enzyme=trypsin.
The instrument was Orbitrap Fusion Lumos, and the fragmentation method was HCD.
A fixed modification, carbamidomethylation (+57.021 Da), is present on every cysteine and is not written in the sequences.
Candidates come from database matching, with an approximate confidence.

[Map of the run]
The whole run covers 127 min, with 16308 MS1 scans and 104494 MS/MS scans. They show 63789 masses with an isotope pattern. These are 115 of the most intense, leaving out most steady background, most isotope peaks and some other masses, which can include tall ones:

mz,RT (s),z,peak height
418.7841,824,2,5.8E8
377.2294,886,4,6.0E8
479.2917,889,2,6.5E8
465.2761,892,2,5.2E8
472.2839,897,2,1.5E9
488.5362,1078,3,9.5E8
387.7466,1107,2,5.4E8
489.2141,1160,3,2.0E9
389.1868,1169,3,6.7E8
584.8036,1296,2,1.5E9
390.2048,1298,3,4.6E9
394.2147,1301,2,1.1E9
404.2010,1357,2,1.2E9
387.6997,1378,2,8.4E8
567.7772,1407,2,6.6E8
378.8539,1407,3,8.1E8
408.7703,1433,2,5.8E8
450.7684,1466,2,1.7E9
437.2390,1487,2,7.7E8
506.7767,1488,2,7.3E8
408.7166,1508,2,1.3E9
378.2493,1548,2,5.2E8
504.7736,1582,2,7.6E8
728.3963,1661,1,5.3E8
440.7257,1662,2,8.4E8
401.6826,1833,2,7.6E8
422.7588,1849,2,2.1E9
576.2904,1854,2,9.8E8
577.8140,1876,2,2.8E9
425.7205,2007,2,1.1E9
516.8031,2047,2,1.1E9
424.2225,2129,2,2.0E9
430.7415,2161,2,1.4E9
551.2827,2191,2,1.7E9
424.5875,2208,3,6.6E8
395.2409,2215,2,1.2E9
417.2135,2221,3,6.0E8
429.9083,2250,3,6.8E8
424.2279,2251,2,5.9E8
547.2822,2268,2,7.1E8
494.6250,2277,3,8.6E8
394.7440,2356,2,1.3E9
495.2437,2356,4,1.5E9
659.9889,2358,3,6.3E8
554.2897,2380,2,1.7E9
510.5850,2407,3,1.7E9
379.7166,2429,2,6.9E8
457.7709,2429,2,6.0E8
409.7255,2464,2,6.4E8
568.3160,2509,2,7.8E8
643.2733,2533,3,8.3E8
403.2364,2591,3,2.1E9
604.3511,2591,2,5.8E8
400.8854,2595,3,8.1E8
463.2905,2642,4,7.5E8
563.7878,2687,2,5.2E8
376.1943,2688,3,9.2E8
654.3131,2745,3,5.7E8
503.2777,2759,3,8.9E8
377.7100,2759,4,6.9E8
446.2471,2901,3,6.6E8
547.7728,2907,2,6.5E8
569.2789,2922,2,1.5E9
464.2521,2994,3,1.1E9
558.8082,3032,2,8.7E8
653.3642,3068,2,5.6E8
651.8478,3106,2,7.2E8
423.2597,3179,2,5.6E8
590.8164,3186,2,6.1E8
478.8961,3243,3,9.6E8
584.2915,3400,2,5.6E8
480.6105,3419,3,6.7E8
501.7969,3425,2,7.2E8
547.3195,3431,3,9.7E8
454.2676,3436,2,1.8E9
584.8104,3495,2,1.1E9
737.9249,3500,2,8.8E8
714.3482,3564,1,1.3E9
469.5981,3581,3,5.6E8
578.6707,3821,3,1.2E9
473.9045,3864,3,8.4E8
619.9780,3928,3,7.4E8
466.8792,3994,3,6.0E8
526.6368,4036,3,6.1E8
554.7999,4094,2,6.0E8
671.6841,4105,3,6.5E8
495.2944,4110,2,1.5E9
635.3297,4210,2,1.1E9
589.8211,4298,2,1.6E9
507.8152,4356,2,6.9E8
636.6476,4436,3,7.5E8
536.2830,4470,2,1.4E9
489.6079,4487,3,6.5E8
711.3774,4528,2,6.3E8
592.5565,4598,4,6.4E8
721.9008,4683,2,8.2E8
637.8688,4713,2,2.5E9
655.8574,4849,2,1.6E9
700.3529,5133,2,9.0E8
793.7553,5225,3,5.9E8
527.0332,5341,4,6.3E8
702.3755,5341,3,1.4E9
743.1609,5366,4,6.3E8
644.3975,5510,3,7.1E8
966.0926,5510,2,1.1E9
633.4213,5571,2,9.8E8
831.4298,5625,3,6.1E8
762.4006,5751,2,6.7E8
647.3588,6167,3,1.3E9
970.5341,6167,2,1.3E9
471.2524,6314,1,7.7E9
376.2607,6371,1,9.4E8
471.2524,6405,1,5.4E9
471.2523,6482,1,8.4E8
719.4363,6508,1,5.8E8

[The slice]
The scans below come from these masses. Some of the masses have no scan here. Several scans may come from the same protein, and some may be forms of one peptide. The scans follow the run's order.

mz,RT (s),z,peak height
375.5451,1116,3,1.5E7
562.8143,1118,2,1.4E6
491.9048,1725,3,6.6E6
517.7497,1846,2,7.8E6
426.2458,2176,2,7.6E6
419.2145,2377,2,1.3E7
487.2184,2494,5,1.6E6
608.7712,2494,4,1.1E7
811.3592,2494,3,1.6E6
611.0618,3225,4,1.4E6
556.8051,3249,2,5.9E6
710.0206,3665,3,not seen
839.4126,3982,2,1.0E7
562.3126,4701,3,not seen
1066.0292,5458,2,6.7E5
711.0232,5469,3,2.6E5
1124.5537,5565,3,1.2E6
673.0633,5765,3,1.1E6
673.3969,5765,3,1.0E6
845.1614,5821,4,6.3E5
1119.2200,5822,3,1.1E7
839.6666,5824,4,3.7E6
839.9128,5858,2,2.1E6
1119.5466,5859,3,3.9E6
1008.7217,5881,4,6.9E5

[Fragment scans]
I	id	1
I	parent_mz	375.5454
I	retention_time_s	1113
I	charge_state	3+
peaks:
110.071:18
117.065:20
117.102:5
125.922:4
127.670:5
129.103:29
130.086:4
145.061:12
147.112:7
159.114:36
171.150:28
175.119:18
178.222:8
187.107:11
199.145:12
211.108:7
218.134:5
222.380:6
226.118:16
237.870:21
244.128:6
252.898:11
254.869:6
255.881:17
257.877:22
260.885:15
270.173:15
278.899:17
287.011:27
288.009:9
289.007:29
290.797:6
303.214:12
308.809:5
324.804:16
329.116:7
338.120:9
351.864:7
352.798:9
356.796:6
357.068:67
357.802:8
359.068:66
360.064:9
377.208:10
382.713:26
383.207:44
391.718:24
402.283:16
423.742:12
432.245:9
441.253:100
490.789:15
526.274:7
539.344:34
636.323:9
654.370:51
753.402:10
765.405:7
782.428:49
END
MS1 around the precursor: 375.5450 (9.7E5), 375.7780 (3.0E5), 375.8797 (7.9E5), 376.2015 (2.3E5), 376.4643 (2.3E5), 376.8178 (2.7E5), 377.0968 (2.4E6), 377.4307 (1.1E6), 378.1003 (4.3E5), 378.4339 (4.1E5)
Candidate peptides:
1) GSVVQDHVRK | 99%
Matched peaks: 110.071: immonium H; 117.065: a2; 129.103: y1-18; 130.086: y1-17; 145.061: b2; 147.112: y1; 159.114: int. SV-28; 171.150: int. VV-28; 187.107: int. SV; 199.145: int. VV; 226.118: b3-18; 244.128: b3; 270.173: y4(2+); 303.214: y2; 382.713: y6-18(2+); 383.207: y6-17(2+); 391.718: y6(2+); 402.283: y3; 432.245: y7-18(2+); 441.253: y7(2+); 490.789: y8(2+); 539.344: y4; 654.370: y5; 765.405: y6-17; 782.428: y6

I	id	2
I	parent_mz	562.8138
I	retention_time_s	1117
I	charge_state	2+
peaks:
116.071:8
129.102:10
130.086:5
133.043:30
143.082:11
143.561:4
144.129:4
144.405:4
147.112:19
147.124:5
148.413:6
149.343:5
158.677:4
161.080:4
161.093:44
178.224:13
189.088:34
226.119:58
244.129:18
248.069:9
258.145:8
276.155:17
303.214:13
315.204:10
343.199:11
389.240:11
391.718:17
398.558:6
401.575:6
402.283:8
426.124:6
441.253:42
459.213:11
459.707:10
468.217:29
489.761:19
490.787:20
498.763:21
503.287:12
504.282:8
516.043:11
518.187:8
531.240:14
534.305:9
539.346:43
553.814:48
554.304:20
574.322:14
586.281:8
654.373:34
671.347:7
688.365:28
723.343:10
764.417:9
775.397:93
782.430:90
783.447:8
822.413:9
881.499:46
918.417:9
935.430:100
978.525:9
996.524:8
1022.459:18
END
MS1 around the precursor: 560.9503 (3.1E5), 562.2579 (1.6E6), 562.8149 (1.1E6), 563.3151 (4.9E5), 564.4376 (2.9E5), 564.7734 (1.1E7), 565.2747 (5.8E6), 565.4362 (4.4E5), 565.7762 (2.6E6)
The same neutral mass as scan 1, at another charge and at about the same time. Recurring here: that scan's y2, y3, y4, y5, y6, y6(2+), y7(2+) and y8(2+).
Candidate peptides:
1) GSVVQDHVRK | 99%
Matched peaks: 129.102: y1-18; 130.086: y1-17; 147.112: y1; 226.119: b3-18; 244.129: b3; 303.214: y2; 315.204: a4; 343.199: b4; 391.718: y6(2+); 402.283: y3; 441.253: y7(2+); 489.761: b9(2+); 490.787: y8(2+); 534.305: y9(2+); 539.346: y4; 553.814: parent-18(2+); 554.304: parent-17(2+); 586.281: b6; 654.373: y5; 723.343: b7; 764.417: y6-18; 782.430: y6; 822.413: b8; 881.499: y7; 978.525: b9
Looks chimeric with: TSCSNANLEK [z=2] - 189.088: b2; 276.155: y2; 389.240: y3; 503.287: y4; 574.322: y5; 688.365: y6; 775.397: y7; 935.430: y8; 1022.459: y9

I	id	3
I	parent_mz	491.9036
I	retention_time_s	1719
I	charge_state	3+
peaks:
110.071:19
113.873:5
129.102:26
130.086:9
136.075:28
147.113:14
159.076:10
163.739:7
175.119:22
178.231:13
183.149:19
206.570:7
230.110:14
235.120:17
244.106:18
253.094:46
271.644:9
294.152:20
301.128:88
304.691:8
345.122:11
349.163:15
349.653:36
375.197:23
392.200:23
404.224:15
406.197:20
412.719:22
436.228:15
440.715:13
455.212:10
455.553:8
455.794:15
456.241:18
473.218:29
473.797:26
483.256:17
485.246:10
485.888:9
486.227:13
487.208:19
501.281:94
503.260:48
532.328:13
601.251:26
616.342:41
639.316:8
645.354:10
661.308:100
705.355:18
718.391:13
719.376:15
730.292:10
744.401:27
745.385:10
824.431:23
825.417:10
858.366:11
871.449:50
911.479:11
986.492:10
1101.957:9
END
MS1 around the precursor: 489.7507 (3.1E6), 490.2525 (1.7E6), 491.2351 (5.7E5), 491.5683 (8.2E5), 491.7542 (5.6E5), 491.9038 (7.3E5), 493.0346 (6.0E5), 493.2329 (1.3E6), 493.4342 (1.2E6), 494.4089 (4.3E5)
Candidate peptides:
1) KCPSPCQLQAER | 99%
Matched peaks: 175.119: y1; 375.197: y3; 455.212: b4-18; 473.218: b4; 485.246: y4-18; 486.227: b8(2+); 503.260: y4; 616.342: y5; 730.292: b6; 744.401: y6; 858.366: b7
Looks chimeric with: HDPHNPLCPGATR [z=3] - 253.094: b2; 404.224: y4; 487.208: b4; 501.281: y5; 601.251: b5; 661.308: y6; 871.449: y8

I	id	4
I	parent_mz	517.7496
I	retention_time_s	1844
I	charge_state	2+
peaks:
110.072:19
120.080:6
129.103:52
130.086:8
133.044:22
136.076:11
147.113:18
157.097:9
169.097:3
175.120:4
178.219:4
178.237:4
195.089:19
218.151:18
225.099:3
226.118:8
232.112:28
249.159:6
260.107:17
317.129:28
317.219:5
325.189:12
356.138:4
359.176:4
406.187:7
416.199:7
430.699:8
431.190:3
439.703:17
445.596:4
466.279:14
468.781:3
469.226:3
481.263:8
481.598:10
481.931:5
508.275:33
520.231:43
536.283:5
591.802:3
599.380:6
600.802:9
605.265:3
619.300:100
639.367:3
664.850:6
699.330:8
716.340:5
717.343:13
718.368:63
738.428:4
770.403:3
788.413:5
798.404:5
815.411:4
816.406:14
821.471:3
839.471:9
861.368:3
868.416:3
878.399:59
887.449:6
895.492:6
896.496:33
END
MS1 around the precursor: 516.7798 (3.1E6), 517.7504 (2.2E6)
Candidate peptides:
1) GVCVVNCAR | 99%
Matched peaks: 129.103: a2; 133.044: immonium C(cam); 157.097: b2; 175.120: y1; 232.112: int. VC-28; 260.107: int. VC; 317.129: b3; 359.176: int. VCV; 406.187: y3; 416.199: b4; 431.190: y7-17(2+); 439.703: y7(2+); 520.231: y4; 619.300: y5; 718.368: y6; 861.368: y7-17; 878.399: y7
Looks chimeric with: HGTVSSFVAK [z=2] - 147.113: y1; 195.089: b2; 218.151: y2; 317.219: y3; 716.340: b7; 815.411: b8; 895.492: y9

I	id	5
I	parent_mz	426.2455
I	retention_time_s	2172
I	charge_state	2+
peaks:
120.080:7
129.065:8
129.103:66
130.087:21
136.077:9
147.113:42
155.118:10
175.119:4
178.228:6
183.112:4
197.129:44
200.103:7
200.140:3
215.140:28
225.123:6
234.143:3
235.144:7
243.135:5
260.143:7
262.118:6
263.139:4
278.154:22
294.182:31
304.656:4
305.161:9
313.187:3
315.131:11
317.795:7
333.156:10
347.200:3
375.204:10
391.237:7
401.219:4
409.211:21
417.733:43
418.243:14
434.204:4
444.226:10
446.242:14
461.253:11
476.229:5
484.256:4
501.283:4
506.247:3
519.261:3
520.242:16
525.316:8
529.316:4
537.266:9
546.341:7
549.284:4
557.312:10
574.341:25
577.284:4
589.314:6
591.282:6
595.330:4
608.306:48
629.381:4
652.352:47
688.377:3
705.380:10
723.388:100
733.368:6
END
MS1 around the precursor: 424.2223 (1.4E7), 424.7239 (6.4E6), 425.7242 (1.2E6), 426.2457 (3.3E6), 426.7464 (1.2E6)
Candidate peptides:
1) KAGGFLMK | 99%
Source protein: Phosphoglycerate kinase 1 (Pgk1, P09411)
Matched peaks: 120.080: immonium F; 129.065: int. AG; 129.103: y1-18; 130.087: y1-17; 147.113: y1; 183.112: b2-17; 200.140: b2; 260.143: y2-18; 262.118: int. GGF; 278.154: y2; 333.156: int. AGGF; 375.204: int. GGFL; 391.237: y3; 417.733: parent-17(2+); 444.226: b5-17; 461.253: b5; 546.341: a6; 557.312: b6-17; 574.341: b6; 595.330: y5; 652.352: y6; 705.380: b7; 723.388: y7

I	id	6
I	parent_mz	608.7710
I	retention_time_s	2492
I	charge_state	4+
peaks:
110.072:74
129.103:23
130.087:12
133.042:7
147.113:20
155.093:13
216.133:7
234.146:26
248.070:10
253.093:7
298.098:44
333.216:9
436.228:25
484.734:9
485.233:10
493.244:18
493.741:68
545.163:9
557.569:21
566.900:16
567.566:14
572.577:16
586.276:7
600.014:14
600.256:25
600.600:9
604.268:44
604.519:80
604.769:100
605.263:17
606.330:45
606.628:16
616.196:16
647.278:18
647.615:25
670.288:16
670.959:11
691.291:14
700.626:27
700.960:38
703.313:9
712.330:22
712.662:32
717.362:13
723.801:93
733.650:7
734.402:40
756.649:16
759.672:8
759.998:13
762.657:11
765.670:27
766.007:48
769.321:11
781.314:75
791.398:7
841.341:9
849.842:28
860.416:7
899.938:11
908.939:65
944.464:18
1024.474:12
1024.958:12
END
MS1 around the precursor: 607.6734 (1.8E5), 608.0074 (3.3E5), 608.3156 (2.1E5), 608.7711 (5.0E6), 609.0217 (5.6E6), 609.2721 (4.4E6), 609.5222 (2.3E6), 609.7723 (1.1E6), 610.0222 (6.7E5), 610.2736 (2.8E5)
Candidate peptides:
1) HCSCAPGYRLEDDHQLCVSK | 99%
Matched peaks: 110.072: immonium H; 129.103: y1-18; 130.087: y1-17; 133.042: immonium C(cam); 147.113: y1; 216.133: y2-18; 234.146: y2; 248.070: int. CS; 253.093: int. DH; 298.098: b2; 333.216: y3; 436.228: y7(2+); 484.734: y8-18(2+); 485.233: y8-17(2+); 493.244: y4; 493.741: y8(2+); 545.163: b4; 566.900: b14(3+); 604.268: parent-18(4+); 604.519: parent-17(4+); 604.769: parent-17(4+) iso1; 606.330: y5; 616.196: b5; 647.278: b16(3+); 647.615: b16(3+) iso1; 700.626: b17(3+); 700.960: b17(3+) iso1; 712.330: y18(3+); 712.662: y18(3+) iso1; 717.362: y6-17; 723.801: b12(2+); 733.650: b18(3+); 762.657: b19(3+); 765.670: y19(3+); 766.007: y19(3+) iso1; 781.314: b13(2+); 849.842: b14(2+); 860.416: y14(2+); 899.938: y15-18(2+); 908.939: y15(2+); 944.464: y16(2+); 1024.474: y17(2+)

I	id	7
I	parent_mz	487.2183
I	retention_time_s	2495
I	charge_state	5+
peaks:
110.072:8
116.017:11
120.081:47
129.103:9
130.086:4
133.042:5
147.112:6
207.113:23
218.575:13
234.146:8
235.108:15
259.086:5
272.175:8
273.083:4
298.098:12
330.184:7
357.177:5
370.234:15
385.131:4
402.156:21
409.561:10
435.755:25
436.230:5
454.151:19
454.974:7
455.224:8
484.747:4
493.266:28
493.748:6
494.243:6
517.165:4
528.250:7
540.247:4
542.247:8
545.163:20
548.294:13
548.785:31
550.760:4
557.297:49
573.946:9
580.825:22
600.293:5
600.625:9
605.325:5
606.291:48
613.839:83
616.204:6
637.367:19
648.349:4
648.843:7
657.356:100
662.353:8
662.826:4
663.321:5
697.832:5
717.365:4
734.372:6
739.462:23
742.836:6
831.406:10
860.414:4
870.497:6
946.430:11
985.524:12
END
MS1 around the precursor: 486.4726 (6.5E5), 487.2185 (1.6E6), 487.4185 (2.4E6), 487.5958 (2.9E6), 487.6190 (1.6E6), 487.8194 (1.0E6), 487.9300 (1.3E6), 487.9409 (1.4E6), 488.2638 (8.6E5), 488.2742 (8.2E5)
Same neutral mass as scan 6, at another charge and at about the same time. The peaks in common include that scan's b2, b4, b5, y1, y2, y7(2+), y8(2+) and y14(2+).
Candidate peptides:
1) HCSCAPGYRLEDDHQLCVSK | 99%
Matched peaks: 110.072: immonium H; 129.103: y1-18; 130.086: y1-17; 133.042: immonium C(cam); 147.112: y1; 234.146: y2; 273.083: b4(2+); 298.098: b2; 385.131: b3; 436.230: y7(2+); 493.748: y8(2+); 517.165: a4; 542.247: y9-18(2+); 545.163: b4; 573.946: y14(3+); 606.291: y15(3+); 616.204: b5; 663.321: y11-18(2+); 717.365: y6-17; 734.372: y6; 860.414: y14(2+)

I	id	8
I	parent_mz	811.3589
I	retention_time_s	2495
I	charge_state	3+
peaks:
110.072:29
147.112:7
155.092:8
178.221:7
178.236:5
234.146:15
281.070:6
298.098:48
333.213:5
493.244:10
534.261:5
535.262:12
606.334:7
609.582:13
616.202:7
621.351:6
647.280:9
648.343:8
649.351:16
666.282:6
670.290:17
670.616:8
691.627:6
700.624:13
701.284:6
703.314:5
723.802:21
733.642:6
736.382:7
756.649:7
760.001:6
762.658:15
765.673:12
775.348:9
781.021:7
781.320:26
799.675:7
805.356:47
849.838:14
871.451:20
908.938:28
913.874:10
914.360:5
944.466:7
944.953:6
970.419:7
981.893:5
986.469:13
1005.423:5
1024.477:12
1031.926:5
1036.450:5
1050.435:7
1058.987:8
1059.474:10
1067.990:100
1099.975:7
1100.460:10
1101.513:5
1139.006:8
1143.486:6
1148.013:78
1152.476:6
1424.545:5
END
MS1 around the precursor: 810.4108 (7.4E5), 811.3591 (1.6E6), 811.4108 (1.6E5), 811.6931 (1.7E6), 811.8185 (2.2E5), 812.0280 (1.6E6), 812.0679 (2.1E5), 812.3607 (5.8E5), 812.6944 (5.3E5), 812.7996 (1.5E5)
Same neutral mass as scan 6, in a different charge state and at about the same time. Recurring here: scan 6's y2, y3, y4, y5, y15(2+), y16(2+), y17(2+) and y19(3+).
Candidate peptides:
1) HCSCAPGYRLEDDHQLCVSK | 99%
Matched peaks: 110.072: immonium H; 147.112: y1; 234.146: y2; 298.098: b2; 333.213: y3; 493.244: y4; 606.334: y5; 616.202: b5; 666.282: b11(2+); 723.802: b12(2+); 765.673: y19(3+); 781.320: b13(2+); 805.356: parent-18(3+); 849.838: b14(2+); 871.451: y7; 908.938: y15(2+); 913.874: b15(2+); 944.466: y16(2+); 970.419: b16(2+); 986.469: y8; 1024.477: y17(2+); 1050.435: b17(2+); 1058.987: y18-18(2+); 1059.474: y18-17(2+); 1067.990: y18(2+); 1099.975: b18(2+); 1101.513: y9; 1139.006: y19-18(2+); 1143.486: b19(2+); 1148.013: y19(2+)

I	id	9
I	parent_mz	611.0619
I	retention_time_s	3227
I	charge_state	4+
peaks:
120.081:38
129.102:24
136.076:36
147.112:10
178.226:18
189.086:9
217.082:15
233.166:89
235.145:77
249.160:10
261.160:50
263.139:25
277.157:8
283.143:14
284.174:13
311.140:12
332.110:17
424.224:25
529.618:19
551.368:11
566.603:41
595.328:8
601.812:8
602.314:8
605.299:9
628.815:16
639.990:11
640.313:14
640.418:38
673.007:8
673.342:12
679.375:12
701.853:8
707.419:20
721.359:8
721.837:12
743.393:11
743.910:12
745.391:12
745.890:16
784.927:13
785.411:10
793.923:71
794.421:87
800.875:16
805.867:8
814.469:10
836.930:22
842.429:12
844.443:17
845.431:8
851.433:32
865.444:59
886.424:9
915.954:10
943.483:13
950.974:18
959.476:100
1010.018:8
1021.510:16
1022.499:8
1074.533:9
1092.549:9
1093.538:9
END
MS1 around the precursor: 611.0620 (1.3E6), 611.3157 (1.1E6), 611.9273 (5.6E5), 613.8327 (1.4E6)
Candidate peptides:
1) LFYVSEDPSDVSEKHPNLVHK selected as M+1 | 99%
Matched peaks: 120.081: immonium F; 129.102: y1-18; 136.076: immonium Y; 147.112: y1; 189.086: int. SE-28; 217.082: int. SE; 233.166: a2; 235.145: int. YV-28; 261.160: b2; 263.139: int. YV; 283.143: int. FY-28; 284.174: y2; 311.140: int. FY; 332.110: int. SED; 424.224: b3; 529.618: y14(3+); 639.990: y17(3+); 673.007: y18(3+); 673.342: y18(3+) iso1; 707.419: y6; 721.359: b6-18; 745.391: y13(2+); 745.890: y13(2+) iso1; 784.927: y14-18(2+); 785.411: y14-17(2+); 793.923: y14(2+); 794.421: y14(2+) iso1; 842.429: y15-18(2+); 851.433: y15(2+); 915.954: y16(2+); 950.974: y17-17(2+); 959.476: y17(2+)

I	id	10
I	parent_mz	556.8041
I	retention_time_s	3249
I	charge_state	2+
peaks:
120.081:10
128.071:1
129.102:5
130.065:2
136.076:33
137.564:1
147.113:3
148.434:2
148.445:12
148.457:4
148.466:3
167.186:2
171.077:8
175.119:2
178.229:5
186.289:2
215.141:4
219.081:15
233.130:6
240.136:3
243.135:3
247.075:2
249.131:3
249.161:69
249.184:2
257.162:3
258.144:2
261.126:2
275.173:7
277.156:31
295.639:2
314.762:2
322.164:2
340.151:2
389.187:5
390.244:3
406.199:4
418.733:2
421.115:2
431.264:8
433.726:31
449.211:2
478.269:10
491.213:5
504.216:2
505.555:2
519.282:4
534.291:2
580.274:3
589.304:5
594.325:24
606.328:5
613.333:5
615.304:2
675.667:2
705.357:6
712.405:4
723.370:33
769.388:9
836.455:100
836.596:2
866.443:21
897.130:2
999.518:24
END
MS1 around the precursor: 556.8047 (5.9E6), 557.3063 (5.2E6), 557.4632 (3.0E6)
Candidate peptides:
1) LYLEYGVQK | 99%
Matched peaks: 129.102: y1-18; 136.076: immonium Y; 147.113: y1; 215.141: int. LE-28; 243.135: int. LE; 249.161: a2; 257.162: y2-18; 258.144: y2-17; 275.173: y2; 277.156: b2; 390.244: b3; 406.199: int. YLE; 418.733: y7(2+); 431.264: y4; 519.282: b4; 594.325: y5; 705.357: y6-18; 723.370: y6; 836.455: y7; 999.518: y8

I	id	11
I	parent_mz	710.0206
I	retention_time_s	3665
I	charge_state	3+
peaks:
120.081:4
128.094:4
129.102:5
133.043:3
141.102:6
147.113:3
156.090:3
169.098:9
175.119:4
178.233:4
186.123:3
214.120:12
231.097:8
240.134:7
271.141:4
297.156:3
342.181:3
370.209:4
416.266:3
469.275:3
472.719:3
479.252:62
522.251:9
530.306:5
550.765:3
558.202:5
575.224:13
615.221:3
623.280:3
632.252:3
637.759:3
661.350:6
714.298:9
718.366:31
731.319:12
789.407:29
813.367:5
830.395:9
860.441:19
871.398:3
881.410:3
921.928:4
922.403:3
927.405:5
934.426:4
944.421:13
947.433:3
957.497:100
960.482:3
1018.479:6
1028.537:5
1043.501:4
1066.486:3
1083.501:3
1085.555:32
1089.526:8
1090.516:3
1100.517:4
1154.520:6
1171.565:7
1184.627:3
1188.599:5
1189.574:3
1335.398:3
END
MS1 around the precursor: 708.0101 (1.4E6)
Candidate peptides:
1) SNCNVGVVNVGAPAAGMNAAVR | 98%
Matched peaks: 133.043: immonium C(cam); 141.102: int. AP-28; 169.098: int. AP; 175.119: y1; 186.123: int. NV-28; 214.120: int. NV; 240.134: int. APA; 271.141: int. NVG; 297.156: int. GAPA; 342.181: int. NVGA; 370.209: int. NVGV; 416.266: y4; 479.252: y10(2+); 530.306: y5; 558.202: b5-17; 575.224: b5; 615.221: b6-17; 632.252: b6; 661.350: y6; 714.298: b7-17; 718.366: y7; 731.319: b7; 789.407: y8; 813.367: b8-17; 830.395: b8; 860.441: y9; 927.405: b9-17; 944.421: b9; 957.497: y10; 1028.537: y11; 1043.501: b10; 1083.501: b11-17; 1085.555: y12; 1100.517: b11; 1154.520: b12-17; 1171.565: b12; 1184.627: y13

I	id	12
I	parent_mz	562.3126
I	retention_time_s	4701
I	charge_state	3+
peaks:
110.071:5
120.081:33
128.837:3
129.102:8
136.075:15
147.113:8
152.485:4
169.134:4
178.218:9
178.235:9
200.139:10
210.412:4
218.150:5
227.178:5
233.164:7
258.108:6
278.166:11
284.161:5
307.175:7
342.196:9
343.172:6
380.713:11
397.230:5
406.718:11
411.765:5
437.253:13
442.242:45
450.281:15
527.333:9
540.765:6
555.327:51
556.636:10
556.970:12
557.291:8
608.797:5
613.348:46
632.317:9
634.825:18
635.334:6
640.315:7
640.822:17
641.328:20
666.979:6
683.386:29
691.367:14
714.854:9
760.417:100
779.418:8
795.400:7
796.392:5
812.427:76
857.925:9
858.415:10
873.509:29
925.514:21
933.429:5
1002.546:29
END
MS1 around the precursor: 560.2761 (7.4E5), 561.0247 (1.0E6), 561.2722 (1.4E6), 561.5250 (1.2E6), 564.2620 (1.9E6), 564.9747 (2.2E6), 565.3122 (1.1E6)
Candidate peptides:
1) RDAVLQELFYFRK | 99%
Matched peaks: 120.081: immonium F; 129.102: y1-18; 136.075: immonium Y; 147.113: y1; 258.108: int. QE; 278.166: b5(2+); 307.175: y4(2+); 342.196: b6(2+); 343.172: b3; 380.713: y5(2+); 406.718: b7(2+); 437.253: y6(2+); 442.242: b4; 450.281: y3; 527.333: a5; 555.327: b5; 556.636: parent-17(3+); 556.970: parent-17(3+) iso1; 557.291: y8-17(2+); 613.348: y4; 683.386: b6; 760.417: y5; 795.400: b7-17; 812.427: b7; 873.509: y6; 925.514: b8; 1002.546: y7

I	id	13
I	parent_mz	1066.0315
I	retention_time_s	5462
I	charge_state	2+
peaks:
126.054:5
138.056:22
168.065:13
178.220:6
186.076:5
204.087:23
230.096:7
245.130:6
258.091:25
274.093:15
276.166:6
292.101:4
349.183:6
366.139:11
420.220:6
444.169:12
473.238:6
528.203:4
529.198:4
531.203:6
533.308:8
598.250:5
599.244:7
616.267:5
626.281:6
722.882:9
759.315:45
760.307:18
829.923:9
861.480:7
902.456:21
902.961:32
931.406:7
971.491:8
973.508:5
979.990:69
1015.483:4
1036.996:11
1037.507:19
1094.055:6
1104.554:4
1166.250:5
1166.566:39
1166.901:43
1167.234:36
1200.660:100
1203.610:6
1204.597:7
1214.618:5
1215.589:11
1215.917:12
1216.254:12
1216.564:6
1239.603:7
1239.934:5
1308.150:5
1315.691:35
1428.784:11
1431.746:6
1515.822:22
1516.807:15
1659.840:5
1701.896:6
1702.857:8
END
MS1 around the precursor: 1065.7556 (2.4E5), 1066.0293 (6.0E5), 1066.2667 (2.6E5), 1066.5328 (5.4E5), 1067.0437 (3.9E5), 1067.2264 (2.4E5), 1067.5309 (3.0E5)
Candidate peptides:
1) TAPCWSLDPELTNILASSR | 99%
Matched peaks: 349.183: y3; 420.220: y4; 444.169: int. PCW; 531.203: int. PCWS; 533.308: y5; 598.250: b5-18; 759.315: int. PCWSLD; 861.480: y8; 931.406: b8; 971.491: y17-17(2+); 979.990: y17(2+); 1200.660: y11; 1315.691: y12; 1428.784: y13; 1515.822: y14; 1701.896: y15

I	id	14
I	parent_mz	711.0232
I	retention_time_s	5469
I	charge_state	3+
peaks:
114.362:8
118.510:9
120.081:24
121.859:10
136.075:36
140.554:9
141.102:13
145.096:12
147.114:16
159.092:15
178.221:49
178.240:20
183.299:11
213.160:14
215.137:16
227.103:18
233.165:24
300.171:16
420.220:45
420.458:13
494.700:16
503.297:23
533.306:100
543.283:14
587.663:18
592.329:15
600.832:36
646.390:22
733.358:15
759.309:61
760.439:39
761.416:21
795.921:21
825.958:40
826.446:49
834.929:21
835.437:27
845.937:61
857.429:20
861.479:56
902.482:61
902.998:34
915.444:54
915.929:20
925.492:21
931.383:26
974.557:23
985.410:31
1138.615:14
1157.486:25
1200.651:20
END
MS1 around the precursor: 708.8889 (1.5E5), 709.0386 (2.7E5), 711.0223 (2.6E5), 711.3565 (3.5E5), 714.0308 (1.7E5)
Same neutral mass as scan 13, in a different charge state and at about the same time. The peaks in common include scan 13's y4, y5, y8 and y11.
Candidate peptides:
1) TAPCWSLDPELTNILASSR | 90%
Matched peaks: 145.096: a2; 159.092: immonium W; 420.220: y4; 533.306: y5; 592.329: y11-17(2+); 600.832: y11(2+); 646.390: y6; 759.309: int. PCWSLD; 760.439: y7; 861.479: y8; 931.383: b8; 974.557: y9; 1157.486: b10; 1200.651: y11

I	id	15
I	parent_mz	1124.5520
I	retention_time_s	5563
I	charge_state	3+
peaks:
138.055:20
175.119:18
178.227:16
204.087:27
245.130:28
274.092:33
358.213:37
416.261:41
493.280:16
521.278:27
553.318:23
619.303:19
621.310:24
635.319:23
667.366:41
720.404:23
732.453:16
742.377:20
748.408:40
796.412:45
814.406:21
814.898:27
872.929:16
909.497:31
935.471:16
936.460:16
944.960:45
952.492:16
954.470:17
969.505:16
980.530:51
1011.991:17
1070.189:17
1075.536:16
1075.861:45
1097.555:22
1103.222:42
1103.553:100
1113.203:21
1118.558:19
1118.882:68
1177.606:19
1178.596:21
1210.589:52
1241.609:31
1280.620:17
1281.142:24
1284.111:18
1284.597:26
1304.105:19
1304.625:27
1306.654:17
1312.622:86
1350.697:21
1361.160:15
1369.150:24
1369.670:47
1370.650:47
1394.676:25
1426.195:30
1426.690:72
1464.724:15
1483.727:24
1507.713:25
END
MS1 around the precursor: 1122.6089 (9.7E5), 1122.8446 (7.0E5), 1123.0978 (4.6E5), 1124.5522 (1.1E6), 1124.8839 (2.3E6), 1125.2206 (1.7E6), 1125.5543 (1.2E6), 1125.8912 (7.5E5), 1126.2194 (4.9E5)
Candidate peptides:
1) FPLYNLGFGNNLNYNFLENM(+15.99)ALENHGLAR | 95%
Matched peaks: 175.119: y1; 245.130: b2; 358.213: b3; 416.261: y4; 493.280: a4; 521.278: b4; 553.318: y5; 621.310: y11(2+); 635.319: b5; 667.366: y6; 742.377: y13(2+); 748.408: b6; 796.412: y7; 872.929: y15(2+); 909.497: y8; 935.471: b8-17; 952.492: b8; 954.470: y16(2+); 980.530: y9; 1103.222: parent-64(3+); 1103.553: parent-64(3+) iso1; 1118.558: parent-18(3+); 1118.882: parent-17(3+); 1177.606: y11-64; 1210.589: y21(2+); 1241.609: y11; 1280.620: y23-64(2+); 1284.111: y22(2+); 1304.105: y23-17(2+); 1306.654: y12-64; 1312.622: y23(2+); 1350.697: b12; 1369.150: y24(2+); 1370.650: y12; 1426.195: y25(2+); 1426.690: y25(2+) iso1; 1464.724: b13; 1483.727: y13; 1507.713: y26(2+)

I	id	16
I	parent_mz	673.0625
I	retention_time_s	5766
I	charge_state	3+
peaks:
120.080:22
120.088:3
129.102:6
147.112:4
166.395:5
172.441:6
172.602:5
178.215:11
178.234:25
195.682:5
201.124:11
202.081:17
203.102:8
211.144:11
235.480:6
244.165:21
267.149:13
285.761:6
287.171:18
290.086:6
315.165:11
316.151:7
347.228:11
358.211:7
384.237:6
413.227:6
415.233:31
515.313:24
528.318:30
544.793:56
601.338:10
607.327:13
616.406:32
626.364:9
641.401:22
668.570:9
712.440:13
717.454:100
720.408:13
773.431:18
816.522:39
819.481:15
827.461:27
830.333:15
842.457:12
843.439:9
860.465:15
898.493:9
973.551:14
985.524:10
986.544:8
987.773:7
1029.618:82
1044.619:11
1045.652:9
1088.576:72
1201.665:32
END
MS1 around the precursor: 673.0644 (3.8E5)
Candidate peptides:
1) AGVRELFSLDLVTGVLTVK | 99%
Matched peaks: 120.080: immonium F; 129.102: y1-18; 147.112: y1; 201.124: int. SL; 316.151: int. SLD; 347.228: y3; 384.237: b4; 544.793: b10(2+); 601.338: b11(2+); 616.406: y6; 626.364: b6; 717.454: y7; 773.431: b7; 816.522: y8; 827.461: b16-17(2+); 842.457: b8-18; 843.439: b8-17; 860.465: b8; 973.551: b9; 1088.576: b10; 1201.665: b11
Looks chimeric with: SGGLPLVLSMLTR [z=2] - 202.081: b3; 315.165: b4; 607.327: y5; 720.408: y6; 819.481: y7; 1029.618: y9

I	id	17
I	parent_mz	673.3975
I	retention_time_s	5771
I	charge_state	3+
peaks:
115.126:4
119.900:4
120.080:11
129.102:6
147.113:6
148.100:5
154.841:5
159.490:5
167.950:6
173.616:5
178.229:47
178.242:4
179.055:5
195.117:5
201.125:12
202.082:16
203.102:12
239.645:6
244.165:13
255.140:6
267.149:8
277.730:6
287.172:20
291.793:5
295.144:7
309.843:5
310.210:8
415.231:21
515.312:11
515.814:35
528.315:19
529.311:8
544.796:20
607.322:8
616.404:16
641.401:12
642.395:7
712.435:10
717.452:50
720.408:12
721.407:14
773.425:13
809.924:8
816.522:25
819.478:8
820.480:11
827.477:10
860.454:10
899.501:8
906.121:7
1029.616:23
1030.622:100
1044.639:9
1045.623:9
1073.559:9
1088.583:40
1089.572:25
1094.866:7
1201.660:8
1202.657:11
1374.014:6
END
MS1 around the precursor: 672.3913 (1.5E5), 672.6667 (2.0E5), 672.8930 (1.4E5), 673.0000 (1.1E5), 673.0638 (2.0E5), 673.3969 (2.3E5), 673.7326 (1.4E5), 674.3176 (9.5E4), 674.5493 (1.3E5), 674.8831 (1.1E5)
Candidate peptides:
1) AGVRELFSLDLVTGVLTVK selected as M+1 | 90%
Matched peaks: 120.080: immonium F; 129.102: y1-18; 147.113: y1; 544.796: b10(2+); 616.404: y6; 717.452: y7; 773.425: b7; 816.522: y8; 827.477: b16-17(2+); 860.454: b8; 1044.639: y10; 1088.583: b10; 1201.660: b11; 1202.657: b11 iso1

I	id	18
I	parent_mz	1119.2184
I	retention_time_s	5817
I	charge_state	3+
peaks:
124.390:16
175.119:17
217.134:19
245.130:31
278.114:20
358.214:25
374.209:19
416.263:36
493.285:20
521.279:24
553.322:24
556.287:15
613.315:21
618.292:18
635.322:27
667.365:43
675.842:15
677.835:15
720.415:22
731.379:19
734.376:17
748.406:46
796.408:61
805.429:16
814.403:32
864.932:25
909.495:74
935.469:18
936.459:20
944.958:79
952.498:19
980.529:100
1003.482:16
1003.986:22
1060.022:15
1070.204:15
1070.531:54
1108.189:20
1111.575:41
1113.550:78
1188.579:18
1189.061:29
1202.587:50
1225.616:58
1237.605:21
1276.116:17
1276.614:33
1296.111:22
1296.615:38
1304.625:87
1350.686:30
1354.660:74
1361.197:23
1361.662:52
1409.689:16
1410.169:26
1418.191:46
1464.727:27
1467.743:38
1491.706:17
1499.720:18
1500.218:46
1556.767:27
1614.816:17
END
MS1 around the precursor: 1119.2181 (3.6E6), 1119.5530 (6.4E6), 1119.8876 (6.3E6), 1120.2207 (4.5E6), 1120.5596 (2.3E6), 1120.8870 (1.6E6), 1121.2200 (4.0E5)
Compared with scan 15, this peptide measures about 16.00 Da lighter. The peaks in common include that scan's b13, y1, y4, y5, y6, y7, y8 and y9. Moved by the same mass, divided by the ion's charge: that scan's y11 to 1225.616, y11(2+) to 613.315, y12 to 1354.660, y13 to 1467.743, y13(2+) to 734.376.
Candidate peptides:
1) FPLYNLGFGNNLNYNFLENMALENHGLAR | 85%
2) PFLYNLGFGNNLNYNFLENMALENHGLAR | 15%
The peaks leave doubt about the order of one residue pair.
Matched peaks for the leading candidate: 175.119: y1; 217.134: a2; 245.130: b2; 278.114: int. YN; 358.214: b3; 374.209: int. PLY; 416.263: y4; 493.285: a4; 521.279: b4; 553.322: y5; 556.287: y10(2+); 613.315: y11(2+); 618.292: b5-17; 635.322: b5; 667.365: y6; 677.835: y12(2+); 720.415: a6; 731.379: b6-17; 734.376: y13(2+); 748.406: b6; 796.408: y7; 805.429: b7; 864.932: y15(2+); 909.495: y8; 935.469: b8-17; 952.498: b8; 980.529: y9; 1003.482: y17(2+); 1003.986: y17(2+) iso1; 1060.022: y18(2+); 1070.204: y28(3+); 1070.531: y28(3+) iso1; 1111.575: y10; 1113.550: parent-17(3+); 1202.587: y21(2+); 1225.616: y11; 1237.605: b11; 1276.116: y22(2+); 1276.614: y22(2+) iso1; 1296.111: y23-17(2+); 1296.615: y23-17(2+) iso1; 1304.625: y23(2+); 1350.686: b12; 1354.660: y12; 1409.689: y25-17(2+); 1418.191: y25(2+); 1464.727: b13; 1467.743: y13; 1499.720: y26(2+); 1500.218: y26(2+) iso1; 1614.816: y14

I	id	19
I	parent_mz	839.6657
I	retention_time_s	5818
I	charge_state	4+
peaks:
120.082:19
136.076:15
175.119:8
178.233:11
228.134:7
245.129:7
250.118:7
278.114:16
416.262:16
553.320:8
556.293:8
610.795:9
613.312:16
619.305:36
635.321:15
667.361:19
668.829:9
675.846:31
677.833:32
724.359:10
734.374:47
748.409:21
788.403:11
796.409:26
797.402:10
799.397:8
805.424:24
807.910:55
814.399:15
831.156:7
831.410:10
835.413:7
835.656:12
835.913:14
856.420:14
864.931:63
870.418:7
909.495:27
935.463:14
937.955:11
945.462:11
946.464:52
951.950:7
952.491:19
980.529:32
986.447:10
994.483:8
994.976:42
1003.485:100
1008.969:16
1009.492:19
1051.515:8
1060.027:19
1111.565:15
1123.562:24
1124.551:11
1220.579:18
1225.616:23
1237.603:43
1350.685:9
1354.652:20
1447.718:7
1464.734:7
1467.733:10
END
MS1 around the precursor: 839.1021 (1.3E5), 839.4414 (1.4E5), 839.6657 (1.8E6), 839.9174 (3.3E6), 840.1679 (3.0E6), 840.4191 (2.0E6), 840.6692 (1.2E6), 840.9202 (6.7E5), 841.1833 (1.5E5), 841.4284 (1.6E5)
The same neutral mass as scan 18, in a different charge state and at about the same time. Shared peaks include scan 18's y11(2+), y12, y12(2+), y13, y13(2+), y15(2+), y17(2+) and y18(2+).
Candidate peptides:
1) FPLYNLGFGNNLNYNFLENMALENHGLAR | 65%
2) PFLYNLGFGNNLNYNFLENMALENHGLAR | 30%
The peaks leave doubt about the order of one residue pair.
Matched peaks for the leading candidate: 120.082: immonium F; 136.076: immonium Y; 175.119: y1; 228.134: int. NL; 245.129: b2; 250.118: int. YN-28; 278.114: int. YN; 416.262: y4; 553.320: y5; 556.293: y10(2+); 613.312: y11(2+); 635.321: b5; 667.361: y6; 668.829: y12-18(2+); 677.833: y12(2+); 734.374: y13(2+); 748.409: b6; 788.403: b7-17; 796.409: y7; 799.397: y14-17(2+); 805.424: b7; 807.910: y14(2+); 835.413: parent-17(4+); 835.656: parent-17(4+) iso1; 835.913: parent-17(4+) iso2; 856.420: y15-17(2+); 864.931: y15(2+); 909.495: y8; 935.463: b8-17; 937.955: y16-17(2+); 946.464: y16(2+); 952.491: b8; 980.529: y9; 994.483: y17-18(2+); 994.976: y17-17(2+); 1003.485: y17(2+); 1051.515: y18-17(2+); 1060.027: y18(2+); 1111.565: y10; 1123.562: b10; 1220.579: b11-17; 1225.616: y11; 1237.603: b11; 1350.685: b12; 1354.652: y12; 1447.718: b13-17; 1464.734: b13; 1467.733: y13

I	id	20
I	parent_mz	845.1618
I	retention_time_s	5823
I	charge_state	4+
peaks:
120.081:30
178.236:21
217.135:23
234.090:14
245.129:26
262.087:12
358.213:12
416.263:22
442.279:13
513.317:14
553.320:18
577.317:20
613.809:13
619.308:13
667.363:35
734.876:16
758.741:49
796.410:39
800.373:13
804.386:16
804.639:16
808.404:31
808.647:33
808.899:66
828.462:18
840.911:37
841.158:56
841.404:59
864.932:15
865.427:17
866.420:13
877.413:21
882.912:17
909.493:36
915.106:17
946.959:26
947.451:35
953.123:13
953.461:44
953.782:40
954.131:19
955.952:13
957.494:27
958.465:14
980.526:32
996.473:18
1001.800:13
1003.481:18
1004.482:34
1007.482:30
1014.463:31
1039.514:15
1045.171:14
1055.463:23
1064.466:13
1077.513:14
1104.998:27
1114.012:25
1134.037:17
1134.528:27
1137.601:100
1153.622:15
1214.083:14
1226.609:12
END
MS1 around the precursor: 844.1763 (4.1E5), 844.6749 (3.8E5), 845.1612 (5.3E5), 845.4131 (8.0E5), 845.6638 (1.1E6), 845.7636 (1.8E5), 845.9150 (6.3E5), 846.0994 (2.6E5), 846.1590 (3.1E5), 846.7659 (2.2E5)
Candidate peptides: no reliable match

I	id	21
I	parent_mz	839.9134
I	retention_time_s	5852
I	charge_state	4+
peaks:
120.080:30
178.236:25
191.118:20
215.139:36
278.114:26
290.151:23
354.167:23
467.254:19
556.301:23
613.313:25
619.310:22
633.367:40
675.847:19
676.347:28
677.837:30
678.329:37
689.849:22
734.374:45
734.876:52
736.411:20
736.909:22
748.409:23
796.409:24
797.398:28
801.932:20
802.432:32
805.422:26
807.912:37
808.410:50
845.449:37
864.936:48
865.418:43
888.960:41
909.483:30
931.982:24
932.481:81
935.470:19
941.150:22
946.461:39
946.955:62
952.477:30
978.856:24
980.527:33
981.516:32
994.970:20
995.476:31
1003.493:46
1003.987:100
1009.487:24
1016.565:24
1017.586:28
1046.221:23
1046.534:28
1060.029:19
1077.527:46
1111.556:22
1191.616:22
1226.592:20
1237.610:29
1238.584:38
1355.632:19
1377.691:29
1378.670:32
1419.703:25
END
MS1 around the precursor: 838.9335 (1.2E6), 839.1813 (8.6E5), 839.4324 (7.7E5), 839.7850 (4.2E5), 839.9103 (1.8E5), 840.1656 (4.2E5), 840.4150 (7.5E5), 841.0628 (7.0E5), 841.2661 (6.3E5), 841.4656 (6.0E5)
Candidate peptides:
1) FPLYNLGFGNNLNYNFLEN(+0.98)MALENHGLAR | 25%
2) FPLYNLGFGNNLNYNFLENMALENHGLAR selected as M+1 | 20%
3) FPLYNLGFGNNLNYN(+0.98)FLENMALENHGLAR | 20%
4) FPLYNLGFGNN(+0.98)LNYNFLENMALENHGLAR | 10%
5) anything else | 25%
Matched peaks for the leading candidate: 120.080: immonium F; 678.329: y12(2+); 734.876: y13(2+); 748.409: b6; 796.409: y7; 805.422: b7; 808.410: y14(2+); 865.418: y15(2+); 909.483: y8; 935.470: b8-17; 946.955: y16(2+); 952.477: b8; 980.527: y9; 994.970: y17-18(2+); 995.476: y17-17(2+); 1003.987: y17(2+); 1111.556: y10; 1226.592: y11; 1237.610: b11; 1355.632: y12

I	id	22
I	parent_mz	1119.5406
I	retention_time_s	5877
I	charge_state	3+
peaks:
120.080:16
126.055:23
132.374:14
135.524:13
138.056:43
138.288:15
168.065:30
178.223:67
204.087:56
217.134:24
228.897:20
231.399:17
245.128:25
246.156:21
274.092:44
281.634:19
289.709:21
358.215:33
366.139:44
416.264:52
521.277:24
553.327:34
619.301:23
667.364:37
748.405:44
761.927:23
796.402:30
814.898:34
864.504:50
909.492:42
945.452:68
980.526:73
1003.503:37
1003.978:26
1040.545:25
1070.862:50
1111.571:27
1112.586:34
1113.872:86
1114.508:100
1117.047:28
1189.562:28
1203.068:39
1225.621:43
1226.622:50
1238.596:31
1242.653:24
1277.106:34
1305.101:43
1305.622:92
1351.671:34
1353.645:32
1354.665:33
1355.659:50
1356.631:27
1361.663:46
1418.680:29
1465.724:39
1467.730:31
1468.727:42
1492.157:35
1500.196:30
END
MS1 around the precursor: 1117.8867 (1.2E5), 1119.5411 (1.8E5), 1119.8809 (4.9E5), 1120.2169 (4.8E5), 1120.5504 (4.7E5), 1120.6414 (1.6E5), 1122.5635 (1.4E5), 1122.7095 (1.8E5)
Compared with scan 18, the neutral mass is about 0.97 Da heavier. Shared peaks include scan 18's y6, y7, y8, y9, y10, y11, y12 and y13. Shifted by that mass, divided by the ion's charge: that scan's b11 to 1238.596, b12 to 1351.671, b13 to 1465.724, y21(2+) to 1203.068, y23(2+) to 1305.101.
Candidate peptides:
1) FPLYNLGFGN(+0.98)NLNYNFLENMALENHGLAR | 50%
2) FPLYNLGFGNNLN(+0.98)YNFLENMALENHGLAR | 15%
3) FPLYNLGFGNNLNYN(+0.98)FLENMALENHGLAR | 10%
4) FPLYNLGFGNN(+0.98)LNYNFLENMALENHGLAR | 5%
5) anything else | 20%
The peaks do not settle the modification site.
Matched peaks for the leading candidate: 120.080: immonium F; 217.134: a2; 245.128: b2; 246.156: y2; 358.215: b3; 416.264: y4; 521.277: b4; 553.327: y5; 667.364: y6; 748.405: b6; 796.402: y7; 909.492: y8; 980.526: y9; 1111.571: y10; 1113.872: parent-17(3+); 1117.047: y19(2+); 1203.068: y21(2+); 1225.621: y11; 1226.622: y11 iso1; 1238.596: b11; 1305.101: y23(2+); 1351.671: b12; 1354.665: y12; 1355.659: y12 iso1; 1361.663: y24(2+); 1418.680: y25(2+); 1465.724: b13; 1467.730: y13; 1468.727: y13 iso1; 1500.196: y26(2+)

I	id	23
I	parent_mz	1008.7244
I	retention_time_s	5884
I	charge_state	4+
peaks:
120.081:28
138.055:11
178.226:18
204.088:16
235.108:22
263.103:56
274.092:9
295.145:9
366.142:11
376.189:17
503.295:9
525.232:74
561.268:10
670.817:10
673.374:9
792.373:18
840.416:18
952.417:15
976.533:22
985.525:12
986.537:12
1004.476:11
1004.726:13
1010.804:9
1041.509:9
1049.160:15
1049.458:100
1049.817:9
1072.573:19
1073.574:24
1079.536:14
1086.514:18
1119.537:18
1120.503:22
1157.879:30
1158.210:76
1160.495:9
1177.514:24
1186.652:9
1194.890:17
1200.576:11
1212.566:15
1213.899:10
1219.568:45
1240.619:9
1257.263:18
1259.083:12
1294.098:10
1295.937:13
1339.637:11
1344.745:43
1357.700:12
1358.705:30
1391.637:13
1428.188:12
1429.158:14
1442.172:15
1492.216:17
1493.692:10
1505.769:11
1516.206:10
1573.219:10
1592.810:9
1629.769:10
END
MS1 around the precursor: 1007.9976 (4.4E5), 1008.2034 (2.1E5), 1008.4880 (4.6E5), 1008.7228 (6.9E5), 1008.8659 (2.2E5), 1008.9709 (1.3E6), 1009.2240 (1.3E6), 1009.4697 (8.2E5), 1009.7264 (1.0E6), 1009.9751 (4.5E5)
Candidate peptides:
1) FDLGQDVIDFTGHALALYRTDDYLDQPCCETINR | 90%
Matched peaks: 120.081: immonium F; 235.108: a2; 263.103: b2; 376.189: b3; 503.295: y4; 525.232: y8(2+); 561.268: b5; 792.373: y6; 1004.476: parent-17(4+); 1004.726: parent-17(4+) iso1; 1049.458: y8; 1086.514: y27(3+); 1119.537: y28(3+); 1157.879: y29(3+); 1158.210: y29(3+) iso1; 1160.495: y9-17; 1177.514: y9; 1200.576: y30(3+); 1219.568: y31(3+); 1257.263: y32(3+); 1294.098: y21(2+); 1428.188: b25(2+); 1492.216: b26(2+)

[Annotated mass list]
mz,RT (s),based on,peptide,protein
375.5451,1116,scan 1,GSVVQDHVRK,-
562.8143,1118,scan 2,GSVVQDHVRK,-
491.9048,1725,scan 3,KCPSPCQLQAER,-
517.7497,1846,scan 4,GVCVVNCAR,-
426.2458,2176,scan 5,KAGGFLMK,Pgk1
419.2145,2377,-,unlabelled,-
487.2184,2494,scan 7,HCSCAPGYRLEDDHQLCVSK,-
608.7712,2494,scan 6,HCSCAPGYRLEDDHQLCVSK,-
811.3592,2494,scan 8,HCSCAPGYRLEDDHQLCVSK,-
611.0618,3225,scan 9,LFYVSEDPSDVSEKHPNLVHK selected as M+1,-
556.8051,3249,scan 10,LYLEYGVQK,-
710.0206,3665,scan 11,SNCNVGVVNVGAPAAGMNAAVR,-
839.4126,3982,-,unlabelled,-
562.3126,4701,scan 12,RDAVLQELFYFRK,-
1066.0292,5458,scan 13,TAPCWSLDPELTNILASSR,-
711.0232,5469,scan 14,TAPCWSLDPELTNILASSR,-
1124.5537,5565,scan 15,FPLYNLGFGNNLNYNFLENM(+15.99)ALENHGLAR,-
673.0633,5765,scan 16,AGVRELFSLDLVTGVLTVK,-
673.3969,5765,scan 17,AGVRELFSLDLVTGVLTVK selected as M+1,-
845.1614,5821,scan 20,unlabelled,-
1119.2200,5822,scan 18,FPLYNLGFGNNLNYNFLENMALENHGLAR,-
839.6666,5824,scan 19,FPLYNLGFGNNLNYNFLENMALENHGLAR (uncertain),-
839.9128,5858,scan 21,FPLYNLGFGNNLNYNFLEN(+0.98)MALENHGLAR (only a guess),-
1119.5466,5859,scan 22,FPLYNLGFGN(+0.98)NLNYNFLENMALENHGLAR (site uncertain),-
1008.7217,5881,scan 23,FDLGQDVIDFTGHALALYRTDDYLDQPCCETINR,-